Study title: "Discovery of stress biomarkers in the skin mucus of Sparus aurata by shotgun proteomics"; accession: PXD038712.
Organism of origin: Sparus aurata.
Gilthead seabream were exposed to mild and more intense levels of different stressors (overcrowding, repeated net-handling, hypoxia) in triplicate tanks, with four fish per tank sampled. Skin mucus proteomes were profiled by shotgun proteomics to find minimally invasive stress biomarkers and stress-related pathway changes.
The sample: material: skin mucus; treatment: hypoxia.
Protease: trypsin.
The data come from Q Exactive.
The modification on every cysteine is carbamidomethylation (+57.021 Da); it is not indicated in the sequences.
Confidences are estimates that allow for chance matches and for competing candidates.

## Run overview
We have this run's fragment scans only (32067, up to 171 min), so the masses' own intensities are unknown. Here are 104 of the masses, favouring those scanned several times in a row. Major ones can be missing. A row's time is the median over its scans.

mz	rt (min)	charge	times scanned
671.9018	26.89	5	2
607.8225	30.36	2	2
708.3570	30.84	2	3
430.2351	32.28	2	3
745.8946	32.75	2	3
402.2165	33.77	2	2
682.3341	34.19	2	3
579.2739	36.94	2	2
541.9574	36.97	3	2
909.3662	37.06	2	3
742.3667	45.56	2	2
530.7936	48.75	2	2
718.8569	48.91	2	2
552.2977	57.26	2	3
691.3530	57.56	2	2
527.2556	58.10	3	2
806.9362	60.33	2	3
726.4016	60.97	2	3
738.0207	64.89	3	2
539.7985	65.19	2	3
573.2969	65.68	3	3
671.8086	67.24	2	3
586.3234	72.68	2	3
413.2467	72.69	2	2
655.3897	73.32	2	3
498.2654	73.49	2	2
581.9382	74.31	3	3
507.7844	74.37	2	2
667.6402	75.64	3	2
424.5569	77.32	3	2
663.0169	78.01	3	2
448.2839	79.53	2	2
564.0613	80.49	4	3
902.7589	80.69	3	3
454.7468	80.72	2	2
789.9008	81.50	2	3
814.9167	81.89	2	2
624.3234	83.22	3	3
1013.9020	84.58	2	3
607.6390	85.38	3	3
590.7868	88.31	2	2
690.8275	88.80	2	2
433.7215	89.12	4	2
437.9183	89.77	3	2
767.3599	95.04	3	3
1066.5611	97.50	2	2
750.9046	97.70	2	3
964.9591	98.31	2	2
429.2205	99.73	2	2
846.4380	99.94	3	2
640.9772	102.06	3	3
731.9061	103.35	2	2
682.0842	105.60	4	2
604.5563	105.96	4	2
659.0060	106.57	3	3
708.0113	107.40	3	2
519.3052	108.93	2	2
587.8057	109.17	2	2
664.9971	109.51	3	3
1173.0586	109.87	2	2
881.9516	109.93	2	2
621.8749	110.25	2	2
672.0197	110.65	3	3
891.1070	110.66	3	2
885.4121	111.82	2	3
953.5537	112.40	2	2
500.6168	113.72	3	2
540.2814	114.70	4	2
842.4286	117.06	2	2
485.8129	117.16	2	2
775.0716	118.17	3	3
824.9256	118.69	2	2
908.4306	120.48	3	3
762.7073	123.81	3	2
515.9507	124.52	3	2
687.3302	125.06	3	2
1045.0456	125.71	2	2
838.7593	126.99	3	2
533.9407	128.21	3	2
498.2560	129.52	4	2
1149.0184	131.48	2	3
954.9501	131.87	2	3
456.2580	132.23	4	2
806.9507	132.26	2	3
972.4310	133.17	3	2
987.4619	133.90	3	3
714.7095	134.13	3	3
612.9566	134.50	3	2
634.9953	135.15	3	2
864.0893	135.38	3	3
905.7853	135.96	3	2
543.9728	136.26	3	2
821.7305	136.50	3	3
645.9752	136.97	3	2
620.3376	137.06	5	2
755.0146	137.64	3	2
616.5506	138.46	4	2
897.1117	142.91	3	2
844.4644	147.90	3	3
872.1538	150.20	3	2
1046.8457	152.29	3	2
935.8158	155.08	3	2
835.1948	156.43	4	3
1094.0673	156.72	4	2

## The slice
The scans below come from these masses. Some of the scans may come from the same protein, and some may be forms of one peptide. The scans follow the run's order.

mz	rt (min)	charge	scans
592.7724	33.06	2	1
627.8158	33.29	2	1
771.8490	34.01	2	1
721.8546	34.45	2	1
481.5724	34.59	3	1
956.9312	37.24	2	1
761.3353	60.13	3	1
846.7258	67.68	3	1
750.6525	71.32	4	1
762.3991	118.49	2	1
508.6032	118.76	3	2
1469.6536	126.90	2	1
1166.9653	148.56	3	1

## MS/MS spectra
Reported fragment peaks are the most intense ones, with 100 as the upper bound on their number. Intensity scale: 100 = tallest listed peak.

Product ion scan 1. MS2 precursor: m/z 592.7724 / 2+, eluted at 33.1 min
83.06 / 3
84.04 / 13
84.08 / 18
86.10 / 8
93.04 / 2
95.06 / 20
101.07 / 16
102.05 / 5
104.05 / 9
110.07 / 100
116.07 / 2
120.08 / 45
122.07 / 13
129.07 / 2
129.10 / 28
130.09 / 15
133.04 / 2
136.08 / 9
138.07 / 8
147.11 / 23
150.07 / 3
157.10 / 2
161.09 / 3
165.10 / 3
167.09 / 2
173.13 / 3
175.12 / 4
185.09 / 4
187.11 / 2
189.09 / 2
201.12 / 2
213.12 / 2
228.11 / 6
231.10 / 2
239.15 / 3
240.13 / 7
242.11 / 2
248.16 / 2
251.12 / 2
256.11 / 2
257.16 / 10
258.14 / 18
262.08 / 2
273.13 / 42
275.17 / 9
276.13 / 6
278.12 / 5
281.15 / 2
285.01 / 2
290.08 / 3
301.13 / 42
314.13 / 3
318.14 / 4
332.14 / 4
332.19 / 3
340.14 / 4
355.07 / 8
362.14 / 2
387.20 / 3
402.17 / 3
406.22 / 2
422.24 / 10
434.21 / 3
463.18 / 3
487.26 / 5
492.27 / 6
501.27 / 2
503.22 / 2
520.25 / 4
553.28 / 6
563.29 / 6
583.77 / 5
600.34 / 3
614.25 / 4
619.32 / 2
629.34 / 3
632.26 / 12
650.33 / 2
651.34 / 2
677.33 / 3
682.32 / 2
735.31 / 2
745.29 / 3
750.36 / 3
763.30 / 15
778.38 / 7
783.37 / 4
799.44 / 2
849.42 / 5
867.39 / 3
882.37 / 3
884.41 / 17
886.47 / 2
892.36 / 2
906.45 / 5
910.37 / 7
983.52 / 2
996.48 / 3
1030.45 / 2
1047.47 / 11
Peak annotations: 84.04 is Imm-E-18; 84.08 is Imm-K-17; 101.07 is Imm-Q; 102.05 is Imm-E; 104.05 is Imm-M; 110.07 is Imm-H; 120.08 is Imm-F; 129.10 is y1-18; 130.09 is y1-17; 136.08 is Imm-Y; 147.11 is y1; 231.10 is internal-TE; 257.16 is y2-18; 258.14 is y2-17; 273.13 is a2; 275.17 is y2; 276.13 is internal-FQ; 301.13 is b2; 314.13 is internal-TTE-18; 332.14 is internal-TTE; 362.14 is internal-TEM; 402.17 is b3; 422.24 is y3; 463.18 is internal-TTEM; 503.22 is b4; 553.28 is y4; 583.77 is precursor-18(2+); 614.25 is b5-18; 632.26 is b5; 682.32 is y5; 735.31 is a6; 745.29 is b6-18; 763.30 is b6; 783.37 is y6; 867.39 is y7-17; 882.37 is a7; 884.41 is y7; 892.36 is b7-18; 910.37 is b7; 1030.45 is y8-17; 1047.47 is y8
Best candidate: HYTTEMFQK (prob. 0.99)

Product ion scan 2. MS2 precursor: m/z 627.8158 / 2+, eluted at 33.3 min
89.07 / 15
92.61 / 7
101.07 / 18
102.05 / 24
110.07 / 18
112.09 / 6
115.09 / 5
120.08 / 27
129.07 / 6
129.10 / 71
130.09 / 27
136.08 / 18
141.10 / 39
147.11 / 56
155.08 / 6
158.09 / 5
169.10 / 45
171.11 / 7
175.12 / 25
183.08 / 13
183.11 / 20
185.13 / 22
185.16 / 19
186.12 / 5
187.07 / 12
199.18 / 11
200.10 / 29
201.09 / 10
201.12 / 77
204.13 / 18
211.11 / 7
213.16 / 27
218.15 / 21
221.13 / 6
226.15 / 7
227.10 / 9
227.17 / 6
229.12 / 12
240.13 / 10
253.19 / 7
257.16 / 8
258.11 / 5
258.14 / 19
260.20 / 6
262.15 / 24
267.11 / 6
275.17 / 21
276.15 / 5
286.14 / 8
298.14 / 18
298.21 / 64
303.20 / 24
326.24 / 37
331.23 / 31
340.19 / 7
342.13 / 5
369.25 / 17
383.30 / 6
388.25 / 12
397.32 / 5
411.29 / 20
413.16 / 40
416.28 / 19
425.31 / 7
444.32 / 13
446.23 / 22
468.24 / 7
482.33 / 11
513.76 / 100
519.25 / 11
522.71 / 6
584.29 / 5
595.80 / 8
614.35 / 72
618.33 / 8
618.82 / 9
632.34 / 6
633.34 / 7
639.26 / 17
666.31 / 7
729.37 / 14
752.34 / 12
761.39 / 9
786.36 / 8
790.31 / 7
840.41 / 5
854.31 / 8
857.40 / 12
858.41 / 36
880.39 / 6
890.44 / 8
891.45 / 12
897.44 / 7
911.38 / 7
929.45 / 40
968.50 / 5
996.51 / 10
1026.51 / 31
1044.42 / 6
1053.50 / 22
Peak annotations: 101.07 is Imm-Q; 102.05 is a1; 129.10 is y1-18; 130.09 is y1-17; 147.11 is y1; 201.12 is a2; 211.11 is b2-18; 229.12 is b2; 257.16 is y2-18; 258.14 is y2-17; 275.17 is y2; 298.14 is internal-PAE; 340.19 is internal-PEI; 342.13 is internal-EDP; 388.25 is y3; 413.16 is internal-PAED; 468.24 is internal-PEIQ; 513.76 is y9(2+); 614.35 is y5; 639.26 is internal-PAEDPE; 729.37 is y6; 840.41 is y7-18; 858.41 is y7; 929.45 is y8; 1026.51 is y9
Best candidate: EVPAEDPEIQK (prob. 0.99)

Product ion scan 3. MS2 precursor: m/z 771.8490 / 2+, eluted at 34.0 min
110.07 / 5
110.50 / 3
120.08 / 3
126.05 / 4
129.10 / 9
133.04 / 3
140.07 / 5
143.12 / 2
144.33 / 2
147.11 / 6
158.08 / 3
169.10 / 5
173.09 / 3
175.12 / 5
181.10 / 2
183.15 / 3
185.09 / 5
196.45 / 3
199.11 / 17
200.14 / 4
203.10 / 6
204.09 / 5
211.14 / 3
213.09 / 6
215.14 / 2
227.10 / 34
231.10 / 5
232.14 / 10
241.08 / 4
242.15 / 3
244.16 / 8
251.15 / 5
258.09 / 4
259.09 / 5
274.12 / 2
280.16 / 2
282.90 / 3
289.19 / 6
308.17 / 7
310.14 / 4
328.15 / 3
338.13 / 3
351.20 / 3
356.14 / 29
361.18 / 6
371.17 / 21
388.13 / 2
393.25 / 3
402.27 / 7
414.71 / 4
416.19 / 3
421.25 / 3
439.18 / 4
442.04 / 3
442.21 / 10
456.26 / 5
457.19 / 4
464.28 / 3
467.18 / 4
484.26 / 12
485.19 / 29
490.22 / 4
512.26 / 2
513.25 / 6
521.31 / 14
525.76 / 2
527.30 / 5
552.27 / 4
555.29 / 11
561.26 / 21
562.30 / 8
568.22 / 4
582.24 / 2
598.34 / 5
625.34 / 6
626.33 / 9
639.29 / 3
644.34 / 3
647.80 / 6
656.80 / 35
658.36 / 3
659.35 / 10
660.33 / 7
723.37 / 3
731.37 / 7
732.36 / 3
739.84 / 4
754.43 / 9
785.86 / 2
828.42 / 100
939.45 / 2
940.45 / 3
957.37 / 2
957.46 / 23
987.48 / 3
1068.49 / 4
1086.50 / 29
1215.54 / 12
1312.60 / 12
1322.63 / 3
Peak annotations: 169.10 is internal-PA; 175.12 is y1; 181.10 is internal-TP-18; 199.11 is internal-TP; 203.10 is a2; 213.09 is b2-18; 227.10 is internal-PE; 231.10 is b2; 232.14 is y2; 241.08 is internal-EE-18; 242.15 is internal-AVA; 259.09 is internal-EE; 310.14 is b3-18; 328.15 is b3; 338.13 is internal-PEE-18; 356.14 is internal-PEE; 361.18 is y3; 388.13 is internal-EEE; 414.71 is y8(2+); 439.18 is b4-18; 457.19 is b4; 485.19 is internal-PEEE; 490.22 is y4; 561.26 is y5; 568.22 is b5-18; 582.24 is internal-PEEEP; 647.80 is y12-18(2+); 656.80 is y12(2+); 660.33 is y6; 731.37 is y7; 828.42 is y8; 939.45 is y9-18; 957.46 is y9; 1068.49 is y10-18; 1086.50 is y10; 1215.54 is y11; 1312.60 is y12
Best candidate: ETPEEEPAVAEEGR (prob. 0.99)

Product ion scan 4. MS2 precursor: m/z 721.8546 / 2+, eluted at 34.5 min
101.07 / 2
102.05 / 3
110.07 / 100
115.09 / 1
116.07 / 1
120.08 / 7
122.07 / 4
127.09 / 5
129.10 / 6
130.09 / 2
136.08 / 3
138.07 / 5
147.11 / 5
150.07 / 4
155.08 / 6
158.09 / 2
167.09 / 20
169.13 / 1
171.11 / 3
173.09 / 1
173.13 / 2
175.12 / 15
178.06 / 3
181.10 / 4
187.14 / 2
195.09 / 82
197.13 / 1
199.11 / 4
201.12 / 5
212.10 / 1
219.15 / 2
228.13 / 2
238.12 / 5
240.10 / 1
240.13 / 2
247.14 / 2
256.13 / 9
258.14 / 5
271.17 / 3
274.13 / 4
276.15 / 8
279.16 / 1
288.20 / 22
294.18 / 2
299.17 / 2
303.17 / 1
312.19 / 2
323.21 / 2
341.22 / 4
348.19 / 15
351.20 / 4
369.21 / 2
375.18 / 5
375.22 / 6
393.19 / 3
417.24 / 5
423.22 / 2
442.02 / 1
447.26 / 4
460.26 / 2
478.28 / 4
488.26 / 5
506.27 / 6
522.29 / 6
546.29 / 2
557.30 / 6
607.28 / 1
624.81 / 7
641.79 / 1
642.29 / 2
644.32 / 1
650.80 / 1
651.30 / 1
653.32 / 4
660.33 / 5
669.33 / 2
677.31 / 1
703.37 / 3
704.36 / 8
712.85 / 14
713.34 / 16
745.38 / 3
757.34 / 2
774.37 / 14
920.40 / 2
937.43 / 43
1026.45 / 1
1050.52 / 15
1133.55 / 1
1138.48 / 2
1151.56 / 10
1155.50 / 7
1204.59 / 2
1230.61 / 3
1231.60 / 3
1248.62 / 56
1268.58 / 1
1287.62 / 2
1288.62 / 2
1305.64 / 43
Peak annotations: 102.05 is Imm-E; 110.07 is Imm-H; 127.09 is internal-GP-28; 136.08 is Imm-Y; 155.08 is internal-GP; 158.09 is y1-17; 167.09 is a2; 171.11 is internal-PT-28; 175.12 is y1; 181.10 is internal-PT-18; 195.09 is b2; 199.11 is internal-PT; 238.12 is internal-GPT-18; 256.13 is internal-GPT; 271.17 is y2-17; 274.13 is b3-18; 288.20 is y2; 294.18 is internal-PTI-18; 312.19 is internal-PTI; 369.21 is internal-GPTI; 375.18 is b4-18; 393.19 is b4; 417.24 is y3; 478.28 is a5; 488.26 is b5-18; 506.27 is b5; 546.29 is y4; 624.81 is y10(2+); 644.32 is y11-18(2+); 653.32 is y11(2+); 660.33 is y5; 669.33 is b6; 712.85 is precursor-18(2+); 713.34 is precursor-17(2+); 757.34 is y6-17; 774.37 is y6; 920.40 is y7-17; 937.43 is y7; 1026.45 is b9; 1050.52 is y8; 1133.55 is y9-18; 1138.48 is b10-17; 1151.56 is y9; 1155.50 is b10; 1230.61 is y10-18; 1231.60 is y10-17; 1248.62 is y10; 1268.58 is b11; 1287.62 is y11-18; 1288.62 is y11-18 isotope; 1305.64 is y11
Best candidate: HGPTIYNNEEIR (prob. 0.99)

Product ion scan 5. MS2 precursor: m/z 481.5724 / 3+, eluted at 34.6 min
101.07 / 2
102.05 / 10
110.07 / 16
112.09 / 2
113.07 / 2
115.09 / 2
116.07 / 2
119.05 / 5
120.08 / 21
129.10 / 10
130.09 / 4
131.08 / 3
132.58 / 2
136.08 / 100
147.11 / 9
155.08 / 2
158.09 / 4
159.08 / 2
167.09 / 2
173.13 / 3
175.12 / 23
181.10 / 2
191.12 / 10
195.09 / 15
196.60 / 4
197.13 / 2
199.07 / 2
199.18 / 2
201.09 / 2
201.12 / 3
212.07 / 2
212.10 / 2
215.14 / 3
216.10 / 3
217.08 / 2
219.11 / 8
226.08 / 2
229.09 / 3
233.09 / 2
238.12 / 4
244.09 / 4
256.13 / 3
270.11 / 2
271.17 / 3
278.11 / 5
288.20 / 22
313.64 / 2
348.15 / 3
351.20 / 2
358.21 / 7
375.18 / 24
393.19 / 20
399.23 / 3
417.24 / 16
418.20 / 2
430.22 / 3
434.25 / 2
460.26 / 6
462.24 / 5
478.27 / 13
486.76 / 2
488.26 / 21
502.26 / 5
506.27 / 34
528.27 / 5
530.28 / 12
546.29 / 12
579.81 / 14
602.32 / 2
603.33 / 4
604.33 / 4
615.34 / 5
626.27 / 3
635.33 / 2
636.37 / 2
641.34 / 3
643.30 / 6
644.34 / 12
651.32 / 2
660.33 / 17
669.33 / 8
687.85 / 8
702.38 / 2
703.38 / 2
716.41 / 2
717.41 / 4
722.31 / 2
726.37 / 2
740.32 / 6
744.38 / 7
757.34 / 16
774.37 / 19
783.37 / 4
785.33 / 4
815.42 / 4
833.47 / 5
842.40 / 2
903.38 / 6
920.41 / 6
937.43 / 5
Same neutral mass as scan 4, at another charge and at about the same time. The peaks in common include that scan's b6, y1, y2, y3, y4, y5, y6 and y7.
Peak annotations: 102.05 is Imm-E; 110.07 is Imm-H; 112.09 is Imm-R-17; 136.08 is Imm-Y; 155.08 is internal-GP; 158.09 is y1-17; 167.09 is a2; 175.12 is y1; 195.09 is b2; 197.13 is internal-TI-18; 215.14 is internal-TI; 216.10 is internal-NE-28; 226.08 is internal-NE-18; 229.09 is internal-NN; 238.12 is internal-GPT-18; 244.09 is internal-NE; 256.13 is internal-GPT; 271.17 is y2-17; 278.11 is internal-YN; 288.20 is y2; 375.18 is b4-18; 393.19 is b4; 399.23 is y3-18; 417.24 is y3; 478.27 is a5; 488.26 is b5-18; 506.27 is b5; 528.27 is y4-18; 546.29 is y4; 641.34 is a6; 643.30 is y5-17; 651.32 is b6-18; 660.33 is y5; 669.33 is b6; 757.34 is y6-17; 774.37 is y6; 783.37 is b7; 920.41 is y7-17; 937.43 is y7
Best candidate: HGPTIYNNEEIR (prob. 0.99)

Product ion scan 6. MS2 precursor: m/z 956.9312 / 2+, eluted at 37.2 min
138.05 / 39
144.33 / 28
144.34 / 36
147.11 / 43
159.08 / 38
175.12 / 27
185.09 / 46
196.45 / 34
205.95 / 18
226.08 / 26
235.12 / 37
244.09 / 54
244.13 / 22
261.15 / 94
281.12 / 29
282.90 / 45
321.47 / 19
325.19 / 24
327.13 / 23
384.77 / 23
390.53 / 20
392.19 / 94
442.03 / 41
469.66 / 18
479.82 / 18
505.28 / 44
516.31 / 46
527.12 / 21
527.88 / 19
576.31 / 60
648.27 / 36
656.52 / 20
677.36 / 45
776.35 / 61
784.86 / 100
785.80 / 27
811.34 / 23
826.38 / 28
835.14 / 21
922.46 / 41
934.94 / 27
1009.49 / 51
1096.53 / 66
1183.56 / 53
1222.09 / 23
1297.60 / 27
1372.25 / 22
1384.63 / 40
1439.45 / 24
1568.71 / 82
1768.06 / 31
Peak annotations: 147.11 is y1; 159.08 is internal-SA; 185.09 is internal-PS; 226.08 is b2-18; 244.09 is b2; 244.13 is y2-17; 261.15 is y2; 327.13 is b3-18; 392.19 is y3; 505.28 is y4; 576.31 is y5; 677.36 is y6; 776.35 is y16-17(2+); 784.86 is y16(2+); 826.38 is y17-18(2+); 922.46 is y9; 1009.49 is y10; 1096.53 is y11; 1183.56 is y12; 1297.60 is y13; 1384.63 is y14; 1568.71 is y16
Best candidate: ENTPSSNSSSSSATALMNK (prob. 0.99)

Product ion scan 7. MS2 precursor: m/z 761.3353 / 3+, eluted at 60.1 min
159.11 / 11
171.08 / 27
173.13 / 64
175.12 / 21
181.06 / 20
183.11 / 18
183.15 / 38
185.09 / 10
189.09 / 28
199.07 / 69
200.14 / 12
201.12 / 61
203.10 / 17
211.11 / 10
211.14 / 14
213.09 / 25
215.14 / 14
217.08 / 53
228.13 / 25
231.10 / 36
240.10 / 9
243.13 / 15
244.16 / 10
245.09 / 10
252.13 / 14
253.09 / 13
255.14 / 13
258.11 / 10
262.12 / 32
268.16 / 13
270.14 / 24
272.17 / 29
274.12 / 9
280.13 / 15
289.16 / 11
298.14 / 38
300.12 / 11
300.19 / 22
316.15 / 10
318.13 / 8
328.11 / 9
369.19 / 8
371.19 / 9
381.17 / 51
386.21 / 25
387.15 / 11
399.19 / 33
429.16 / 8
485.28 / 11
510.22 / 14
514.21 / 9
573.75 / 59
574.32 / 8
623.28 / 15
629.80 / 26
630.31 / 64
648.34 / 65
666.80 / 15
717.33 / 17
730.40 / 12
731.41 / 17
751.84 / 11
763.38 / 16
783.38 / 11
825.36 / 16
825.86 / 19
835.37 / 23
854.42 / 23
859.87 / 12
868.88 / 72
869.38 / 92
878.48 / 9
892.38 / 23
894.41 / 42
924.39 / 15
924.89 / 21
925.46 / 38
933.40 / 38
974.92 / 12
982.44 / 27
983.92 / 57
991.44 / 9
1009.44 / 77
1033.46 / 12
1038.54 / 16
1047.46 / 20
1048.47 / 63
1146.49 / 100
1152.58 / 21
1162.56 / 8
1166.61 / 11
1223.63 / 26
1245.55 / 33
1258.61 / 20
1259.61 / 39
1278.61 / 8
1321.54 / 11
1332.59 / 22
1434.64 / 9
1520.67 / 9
Peak annotations: 173.13 is internal-VT-28; 175.12 is y1; 183.11 is internal-VT-18; 189.09 is a2; 199.07 is b2-18; 201.12 is internal-VT; 203.10 is internal-TE-28; 213.09 is internal-TE-18; 217.08 is b2; 231.10 is internal-TE; 253.09 is internal-HD; 255.14 is y2-17; 272.17 is y2; 298.14 is b3-18; 300.12 is internal-TES-18; 316.15 is b3; 318.13 is internal-TES; 369.19 is y3-17; 386.21 is y3; 399.19 is b4-18; 485.28 is y4; 573.75 is y9(2+); 648.34 is y5; 666.80 is y11(2+); 717.33 is y12(2+); 751.84 is y13-18(2+); 763.38 is y6; 825.36 is y14(2+); 825.86 is y14(2+) isotope; 859.87 is y15-18(2+); 868.88 is y15(2+); 869.38 is y15(2+) isotope; 894.41 is y7; 924.39 is y16-18(2+); 924.89 is y16-17(2+); 933.40 is y16(2+); 974.92 is y17-18(2+); 983.92 is y17(2+); 1009.44 is y8; 1033.46 is y18(2+); 1146.49 is y9; 1245.55 is y10; 1332.59 is y11; 1520.67 is y13
Best candidate: ESVTESESTSVHDMDYVNPR (prob. 0.99)

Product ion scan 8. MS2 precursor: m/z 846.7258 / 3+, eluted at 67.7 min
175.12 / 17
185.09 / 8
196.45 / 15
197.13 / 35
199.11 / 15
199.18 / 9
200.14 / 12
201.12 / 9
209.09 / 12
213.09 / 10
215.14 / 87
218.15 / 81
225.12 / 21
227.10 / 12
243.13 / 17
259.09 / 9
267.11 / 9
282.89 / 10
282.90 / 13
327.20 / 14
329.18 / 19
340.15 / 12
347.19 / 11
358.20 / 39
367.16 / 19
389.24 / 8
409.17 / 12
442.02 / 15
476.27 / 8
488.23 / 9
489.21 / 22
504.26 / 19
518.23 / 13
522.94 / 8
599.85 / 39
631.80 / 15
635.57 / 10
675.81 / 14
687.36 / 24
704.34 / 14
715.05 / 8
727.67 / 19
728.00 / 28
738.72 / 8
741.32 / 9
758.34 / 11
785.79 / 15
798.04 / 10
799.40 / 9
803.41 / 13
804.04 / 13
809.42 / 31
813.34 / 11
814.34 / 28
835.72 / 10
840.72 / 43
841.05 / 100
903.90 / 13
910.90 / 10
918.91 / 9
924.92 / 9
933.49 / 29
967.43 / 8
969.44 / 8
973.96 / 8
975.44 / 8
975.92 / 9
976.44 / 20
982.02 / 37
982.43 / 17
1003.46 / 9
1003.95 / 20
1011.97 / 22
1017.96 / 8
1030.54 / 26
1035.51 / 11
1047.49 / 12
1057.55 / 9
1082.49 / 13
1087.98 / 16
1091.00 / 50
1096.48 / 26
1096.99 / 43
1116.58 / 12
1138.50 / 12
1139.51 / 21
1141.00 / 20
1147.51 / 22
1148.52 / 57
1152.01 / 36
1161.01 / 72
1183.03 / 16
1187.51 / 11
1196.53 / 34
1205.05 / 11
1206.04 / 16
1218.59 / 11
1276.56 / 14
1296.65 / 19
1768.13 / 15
Peak annotations: 200.14 is y2-18; 201.12 is y2-17; 215.14 is a2; 218.15 is y2; 225.12 is b2-18; 243.13 is b2; 259.09 is internal-EE; 329.18 is y3-18; 340.15 is b3-18; 347.19 is y3; 488.23 is y8(2+); 631.80 is y10(2+); 727.67 is y19(3+); 728.00 is y19(3+) isotope; 840.72 is precursor-18(3+); 841.05 is precursor-17(3+); 910.90 is b16(2+); 1003.46 is y17-17(2+); 1003.95 is y17-17(2+) isotope; 1011.97 is y17(2+); 1047.49 is y18(2+); 1082.49 is y19-17(2+); 1087.98 is b19-17(2+); 1091.00 is y19(2+); 1096.48 is b19(2+); 1096.99 is b19(2+) isotope; 1139.51 is y20-18(2+); 1148.52 is y20(2+); 1152.01 is b20-18(2+); 1161.01 is b20(2+); 1187.51 is b21-18(2+); 1196.53 is b21(2+); 1205.05 is y21(2+); 1276.56 is b12
Best candidate: ELDSAASTTERDRMQEELEEAK (prob. 0.98)

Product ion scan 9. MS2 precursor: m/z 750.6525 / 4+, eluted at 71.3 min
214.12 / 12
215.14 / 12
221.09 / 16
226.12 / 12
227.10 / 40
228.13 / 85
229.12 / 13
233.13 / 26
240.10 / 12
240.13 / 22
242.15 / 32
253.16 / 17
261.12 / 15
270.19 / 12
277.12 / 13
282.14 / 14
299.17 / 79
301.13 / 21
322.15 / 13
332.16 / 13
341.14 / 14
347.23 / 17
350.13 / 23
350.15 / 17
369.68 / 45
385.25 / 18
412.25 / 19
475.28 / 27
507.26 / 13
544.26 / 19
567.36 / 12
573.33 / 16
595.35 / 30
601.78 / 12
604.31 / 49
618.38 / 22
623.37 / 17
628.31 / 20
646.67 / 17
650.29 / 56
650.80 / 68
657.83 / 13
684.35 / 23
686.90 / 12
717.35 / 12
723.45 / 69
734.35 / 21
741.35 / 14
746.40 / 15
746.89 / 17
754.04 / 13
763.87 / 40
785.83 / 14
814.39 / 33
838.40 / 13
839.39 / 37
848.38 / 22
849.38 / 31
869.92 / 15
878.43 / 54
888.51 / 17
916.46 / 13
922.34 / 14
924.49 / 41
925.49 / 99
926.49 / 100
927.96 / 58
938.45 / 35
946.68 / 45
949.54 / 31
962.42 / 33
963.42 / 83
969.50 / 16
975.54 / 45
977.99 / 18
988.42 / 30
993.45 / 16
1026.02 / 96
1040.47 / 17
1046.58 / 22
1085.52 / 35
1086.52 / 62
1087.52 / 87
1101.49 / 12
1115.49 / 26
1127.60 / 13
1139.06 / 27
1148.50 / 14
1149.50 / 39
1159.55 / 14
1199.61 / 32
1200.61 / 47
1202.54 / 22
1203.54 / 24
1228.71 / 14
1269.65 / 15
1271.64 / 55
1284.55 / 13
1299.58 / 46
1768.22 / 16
Peak annotations: 240.13 is b4-17(2+); 253.16 is b2-17; 270.19 is b2; 322.15 is y5-18(2+); 475.28 is b8(2+); 567.36 is a5; 573.33 is b10(2+); 595.35 is b5; 657.83 is y11(2+); 684.35 is y18(3+); 686.90 is b12(2+); 723.45 is b6; 763.87 is y13(2+); 814.39 is y14(2+); 869.92 is y15-17(2+); 878.43 is y15(2+); 927.96 is y16(2+); 949.54 is b8; 1026.02 is y18(2+); 1139.06 is y20(2+)
Best candidate: IREPVKPEPVVQTPDRPALSEEEVER (prob. 0.85)
Looks chimeric with: GEYWNDEPCSLK (2+, m/z 749.32): 347.23 is y3; 350.13 is b3; 507.26 is y4; 604.31 is y5; 962.42 is y8; 1148.50 is y9

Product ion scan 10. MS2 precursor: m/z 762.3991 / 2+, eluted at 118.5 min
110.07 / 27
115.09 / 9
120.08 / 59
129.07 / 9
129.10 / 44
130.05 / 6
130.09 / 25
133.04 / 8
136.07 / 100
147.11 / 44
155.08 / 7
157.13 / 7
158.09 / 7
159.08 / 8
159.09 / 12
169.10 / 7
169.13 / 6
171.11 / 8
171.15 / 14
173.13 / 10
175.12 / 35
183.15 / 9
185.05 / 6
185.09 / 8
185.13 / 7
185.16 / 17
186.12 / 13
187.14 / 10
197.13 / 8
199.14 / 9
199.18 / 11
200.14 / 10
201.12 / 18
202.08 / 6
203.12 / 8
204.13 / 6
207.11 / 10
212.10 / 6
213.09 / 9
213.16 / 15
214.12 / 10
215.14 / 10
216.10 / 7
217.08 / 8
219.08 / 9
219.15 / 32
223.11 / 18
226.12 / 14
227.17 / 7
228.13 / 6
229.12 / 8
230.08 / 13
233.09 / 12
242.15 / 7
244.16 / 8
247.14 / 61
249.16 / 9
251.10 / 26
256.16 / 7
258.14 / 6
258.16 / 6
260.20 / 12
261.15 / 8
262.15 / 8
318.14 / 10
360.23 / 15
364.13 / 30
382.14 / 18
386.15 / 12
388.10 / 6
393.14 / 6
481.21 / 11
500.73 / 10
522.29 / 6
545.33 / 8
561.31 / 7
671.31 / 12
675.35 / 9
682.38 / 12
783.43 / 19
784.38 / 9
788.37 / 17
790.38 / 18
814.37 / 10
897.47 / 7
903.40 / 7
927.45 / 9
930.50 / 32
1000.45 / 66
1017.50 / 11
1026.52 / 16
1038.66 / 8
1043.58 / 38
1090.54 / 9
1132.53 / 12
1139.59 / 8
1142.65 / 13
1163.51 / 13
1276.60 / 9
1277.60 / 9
Peak annotations: 110.07 is Imm-H; 120.08 is Imm-F; 129.10 is y1-18; 130.09 is y1-17; 136.07 is Imm-Y; 147.11 is y1; 223.11 is a2; 233.09 is b2-18; 251.10 is b2; 260.20 is y2; 318.14 is internal-SMV; 360.23 is internal-VLF; 364.13 is b3-18; 382.14 is b3; 481.21 is b4; 522.29 is y9(2+); 545.33 is y5; 682.38 is y6; 783.43 is y7; 930.50 is y8; 1043.58 is y9; 1142.65 is y10
Best candidate: YSMVLFTHGDLLK (prob. 0.99)

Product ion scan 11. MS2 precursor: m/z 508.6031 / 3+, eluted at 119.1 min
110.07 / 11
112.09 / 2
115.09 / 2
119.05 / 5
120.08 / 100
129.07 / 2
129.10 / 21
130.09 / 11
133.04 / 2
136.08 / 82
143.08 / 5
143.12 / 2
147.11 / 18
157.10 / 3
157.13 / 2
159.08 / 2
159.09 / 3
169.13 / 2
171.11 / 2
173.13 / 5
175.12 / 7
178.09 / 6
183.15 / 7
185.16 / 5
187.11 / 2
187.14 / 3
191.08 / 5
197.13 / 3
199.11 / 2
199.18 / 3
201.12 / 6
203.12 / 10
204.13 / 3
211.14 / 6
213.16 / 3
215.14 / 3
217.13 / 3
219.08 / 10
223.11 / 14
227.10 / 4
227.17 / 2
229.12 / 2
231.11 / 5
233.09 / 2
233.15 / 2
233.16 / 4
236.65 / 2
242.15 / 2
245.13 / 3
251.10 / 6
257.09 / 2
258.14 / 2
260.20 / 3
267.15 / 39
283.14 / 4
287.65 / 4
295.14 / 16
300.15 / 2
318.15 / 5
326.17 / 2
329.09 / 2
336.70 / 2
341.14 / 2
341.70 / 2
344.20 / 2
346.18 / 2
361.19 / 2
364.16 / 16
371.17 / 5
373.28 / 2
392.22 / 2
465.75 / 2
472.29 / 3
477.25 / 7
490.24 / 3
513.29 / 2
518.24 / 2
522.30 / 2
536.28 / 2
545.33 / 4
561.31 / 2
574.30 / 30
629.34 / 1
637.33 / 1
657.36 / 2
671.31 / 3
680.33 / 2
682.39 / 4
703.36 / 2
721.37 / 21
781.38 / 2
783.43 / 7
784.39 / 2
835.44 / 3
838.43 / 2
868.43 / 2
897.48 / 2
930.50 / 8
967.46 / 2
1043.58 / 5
Same neutral mass as scan 10, at another charge. Shared peaks include that scan's y1, y2, y5, y6, y7, y8, y9 and y9(2+).
Peak annotations: 110.07 is Imm-H; 120.08 is Imm-F; 129.10 is y1-18; 130.09 is y1-17; 136.08 is Imm-Y; 147.11 is y1; 185.16 is internal-VL-28; 187.14 is y3(2+); 191.08 is internal-SM-28; 199.18 is internal-LL-28; 201.12 is internal-DL-28; 203.12 is internal-MV-28; 213.16 is internal-VL; 219.08 is internal-SM; 223.11 is a2; 227.17 is internal-LL; 229.12 is internal-DL; 231.11 is internal-MV; 233.09 is b2-18; 251.10 is b2; 260.20 is y2; 318.15 is internal-SMV; 341.70 is y6(2+); 344.20 is internal-MVL; 373.28 is y3; 392.22 is y7(2+); 465.75 is y8(2+); 490.24 is b8(2+); 513.29 is y9-18(2+); 522.30 is y9(2+); 545.33 is y5; 682.39 is y6; 783.43 is y7; 930.50 is y8; 1043.58 is y9
Best candidate: YSMVLFTHGDLLK (prob. 0.99)

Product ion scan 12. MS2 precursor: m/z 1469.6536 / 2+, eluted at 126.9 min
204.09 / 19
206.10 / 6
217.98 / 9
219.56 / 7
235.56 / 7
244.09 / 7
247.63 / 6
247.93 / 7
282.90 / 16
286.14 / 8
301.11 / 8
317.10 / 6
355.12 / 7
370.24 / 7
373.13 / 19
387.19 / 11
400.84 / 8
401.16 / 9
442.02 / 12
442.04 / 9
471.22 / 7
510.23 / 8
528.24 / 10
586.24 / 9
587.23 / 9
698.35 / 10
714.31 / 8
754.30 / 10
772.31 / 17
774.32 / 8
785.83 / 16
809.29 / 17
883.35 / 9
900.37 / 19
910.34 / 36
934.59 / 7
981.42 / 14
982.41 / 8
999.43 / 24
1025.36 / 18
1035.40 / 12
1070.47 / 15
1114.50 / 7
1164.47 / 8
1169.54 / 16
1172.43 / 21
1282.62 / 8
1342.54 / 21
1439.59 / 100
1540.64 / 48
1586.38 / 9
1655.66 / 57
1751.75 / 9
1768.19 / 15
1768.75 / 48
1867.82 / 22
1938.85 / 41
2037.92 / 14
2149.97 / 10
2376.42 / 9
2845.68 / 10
Peak annotations: 244.09 is b3; 286.14 is internal-GEV; 301.11 is internal-DGQ; 355.12 is b4-18; 373.13 is b4; 387.19 is y3-18; 401.16 is internal-DGEV; 587.23 is b6; 754.30 is b8-18; 772.31 is b8; 809.29 is y6; 900.37 is b9; 910.34 is y7; 981.42 is b10-18; 982.41 is b10-17; 999.43 is b10; 1025.36 is y8; 1070.47 is b11; 1169.54 is b12; 1172.43 is y9; 1282.62 is b13; 1342.54 is y11; 1439.59 is y12; 1540.64 is y13; 1655.66 is y14; 1768.75 is y15; 1867.82 is y16; 1938.85 is y17; 2037.92 is y18
Best candidate: ADGEVDGQQVAVIDTPGLFDTCEDEEK as its M+1 isotope (prob. 0.99)

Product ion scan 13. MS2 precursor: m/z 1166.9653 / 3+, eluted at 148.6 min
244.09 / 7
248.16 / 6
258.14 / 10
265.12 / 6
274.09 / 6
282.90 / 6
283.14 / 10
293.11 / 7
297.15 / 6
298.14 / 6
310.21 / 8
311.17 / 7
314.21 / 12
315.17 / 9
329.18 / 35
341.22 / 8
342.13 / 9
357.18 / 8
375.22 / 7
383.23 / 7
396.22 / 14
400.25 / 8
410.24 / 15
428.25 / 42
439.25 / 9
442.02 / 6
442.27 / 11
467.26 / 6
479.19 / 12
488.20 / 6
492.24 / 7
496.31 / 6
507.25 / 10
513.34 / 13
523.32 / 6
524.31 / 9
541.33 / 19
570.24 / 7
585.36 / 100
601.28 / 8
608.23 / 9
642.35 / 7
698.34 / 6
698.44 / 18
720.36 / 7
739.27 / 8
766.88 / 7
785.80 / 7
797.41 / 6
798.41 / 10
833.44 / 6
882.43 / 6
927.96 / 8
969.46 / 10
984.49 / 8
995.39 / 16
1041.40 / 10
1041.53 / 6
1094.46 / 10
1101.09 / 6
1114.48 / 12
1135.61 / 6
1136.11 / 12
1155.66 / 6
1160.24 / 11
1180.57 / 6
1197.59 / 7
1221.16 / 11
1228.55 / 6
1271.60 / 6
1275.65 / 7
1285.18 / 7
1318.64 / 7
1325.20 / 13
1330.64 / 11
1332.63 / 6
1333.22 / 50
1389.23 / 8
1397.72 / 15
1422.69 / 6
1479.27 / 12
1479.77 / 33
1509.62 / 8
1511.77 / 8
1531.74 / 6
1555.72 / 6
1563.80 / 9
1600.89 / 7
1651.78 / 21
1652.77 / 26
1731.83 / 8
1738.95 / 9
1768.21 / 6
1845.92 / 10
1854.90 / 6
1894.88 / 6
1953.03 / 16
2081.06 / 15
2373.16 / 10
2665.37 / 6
Peak annotations: nothing assigned
Best candidate: no reliable match

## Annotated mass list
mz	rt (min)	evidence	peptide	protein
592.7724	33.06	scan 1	HYTTEMFQK	GTPase IMAP family member 9-like (A0A671X384)
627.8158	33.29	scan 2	EVPAEDPEIQK	EIF4G3
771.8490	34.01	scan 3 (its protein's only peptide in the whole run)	ETPEEEPAVAEEGR	prpf38b (rests on one peptide)
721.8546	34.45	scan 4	HGPTIYNNEEIR	GTPase IMAP family member 9-like (A0A671X384)
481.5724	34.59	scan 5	HGPTIYNNEEIR	GTPase IMAP family member 9-like (A0A671X384)
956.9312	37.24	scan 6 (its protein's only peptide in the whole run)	ENTPSSNSSSSSATALMNK	ZFP36L2 (rests on one peptide)
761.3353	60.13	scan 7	ESVTESESTSVHDMDYVNPR	GBF1
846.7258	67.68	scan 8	ELDSAASTTERDRMQEELEEAK	EIF4G3
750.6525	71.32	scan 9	IREPVKPEPVVQTPDRPALSEEEVER	EIF4G3
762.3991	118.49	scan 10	YSMVLFTHGDLLK	GTPase IMAP family member 9-like (A0A671X384)
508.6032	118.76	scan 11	YSMVLFTHGDLLK	GTPase IMAP family member 9-like (A0A671X384)
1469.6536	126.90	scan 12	ADGEVDGQQVAVIDTPGLFDTCEDEEK as its M+1 isotope	GTPase IMAP family member 9-like (A0A671X384)
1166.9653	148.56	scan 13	unlabelled	-

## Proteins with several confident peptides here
- Scans 1, 4, 5, 10, 11 and 12: 4 peptides of GTPase IMAP family member 9-like (LOC115573202, A0A671X384). These scans cover residues 33-44, 84-110, 160-172 and 228-236 of its 378 residues.
- Scans 2, 8 and 9: 3 peptides of Eukaryotic translation initiation factor 4 gamma 3 (EIF4G3, A0A671YG19). These scans cover residues 926-936, 1047-1068 and 1403-1428 of its 1789 residues.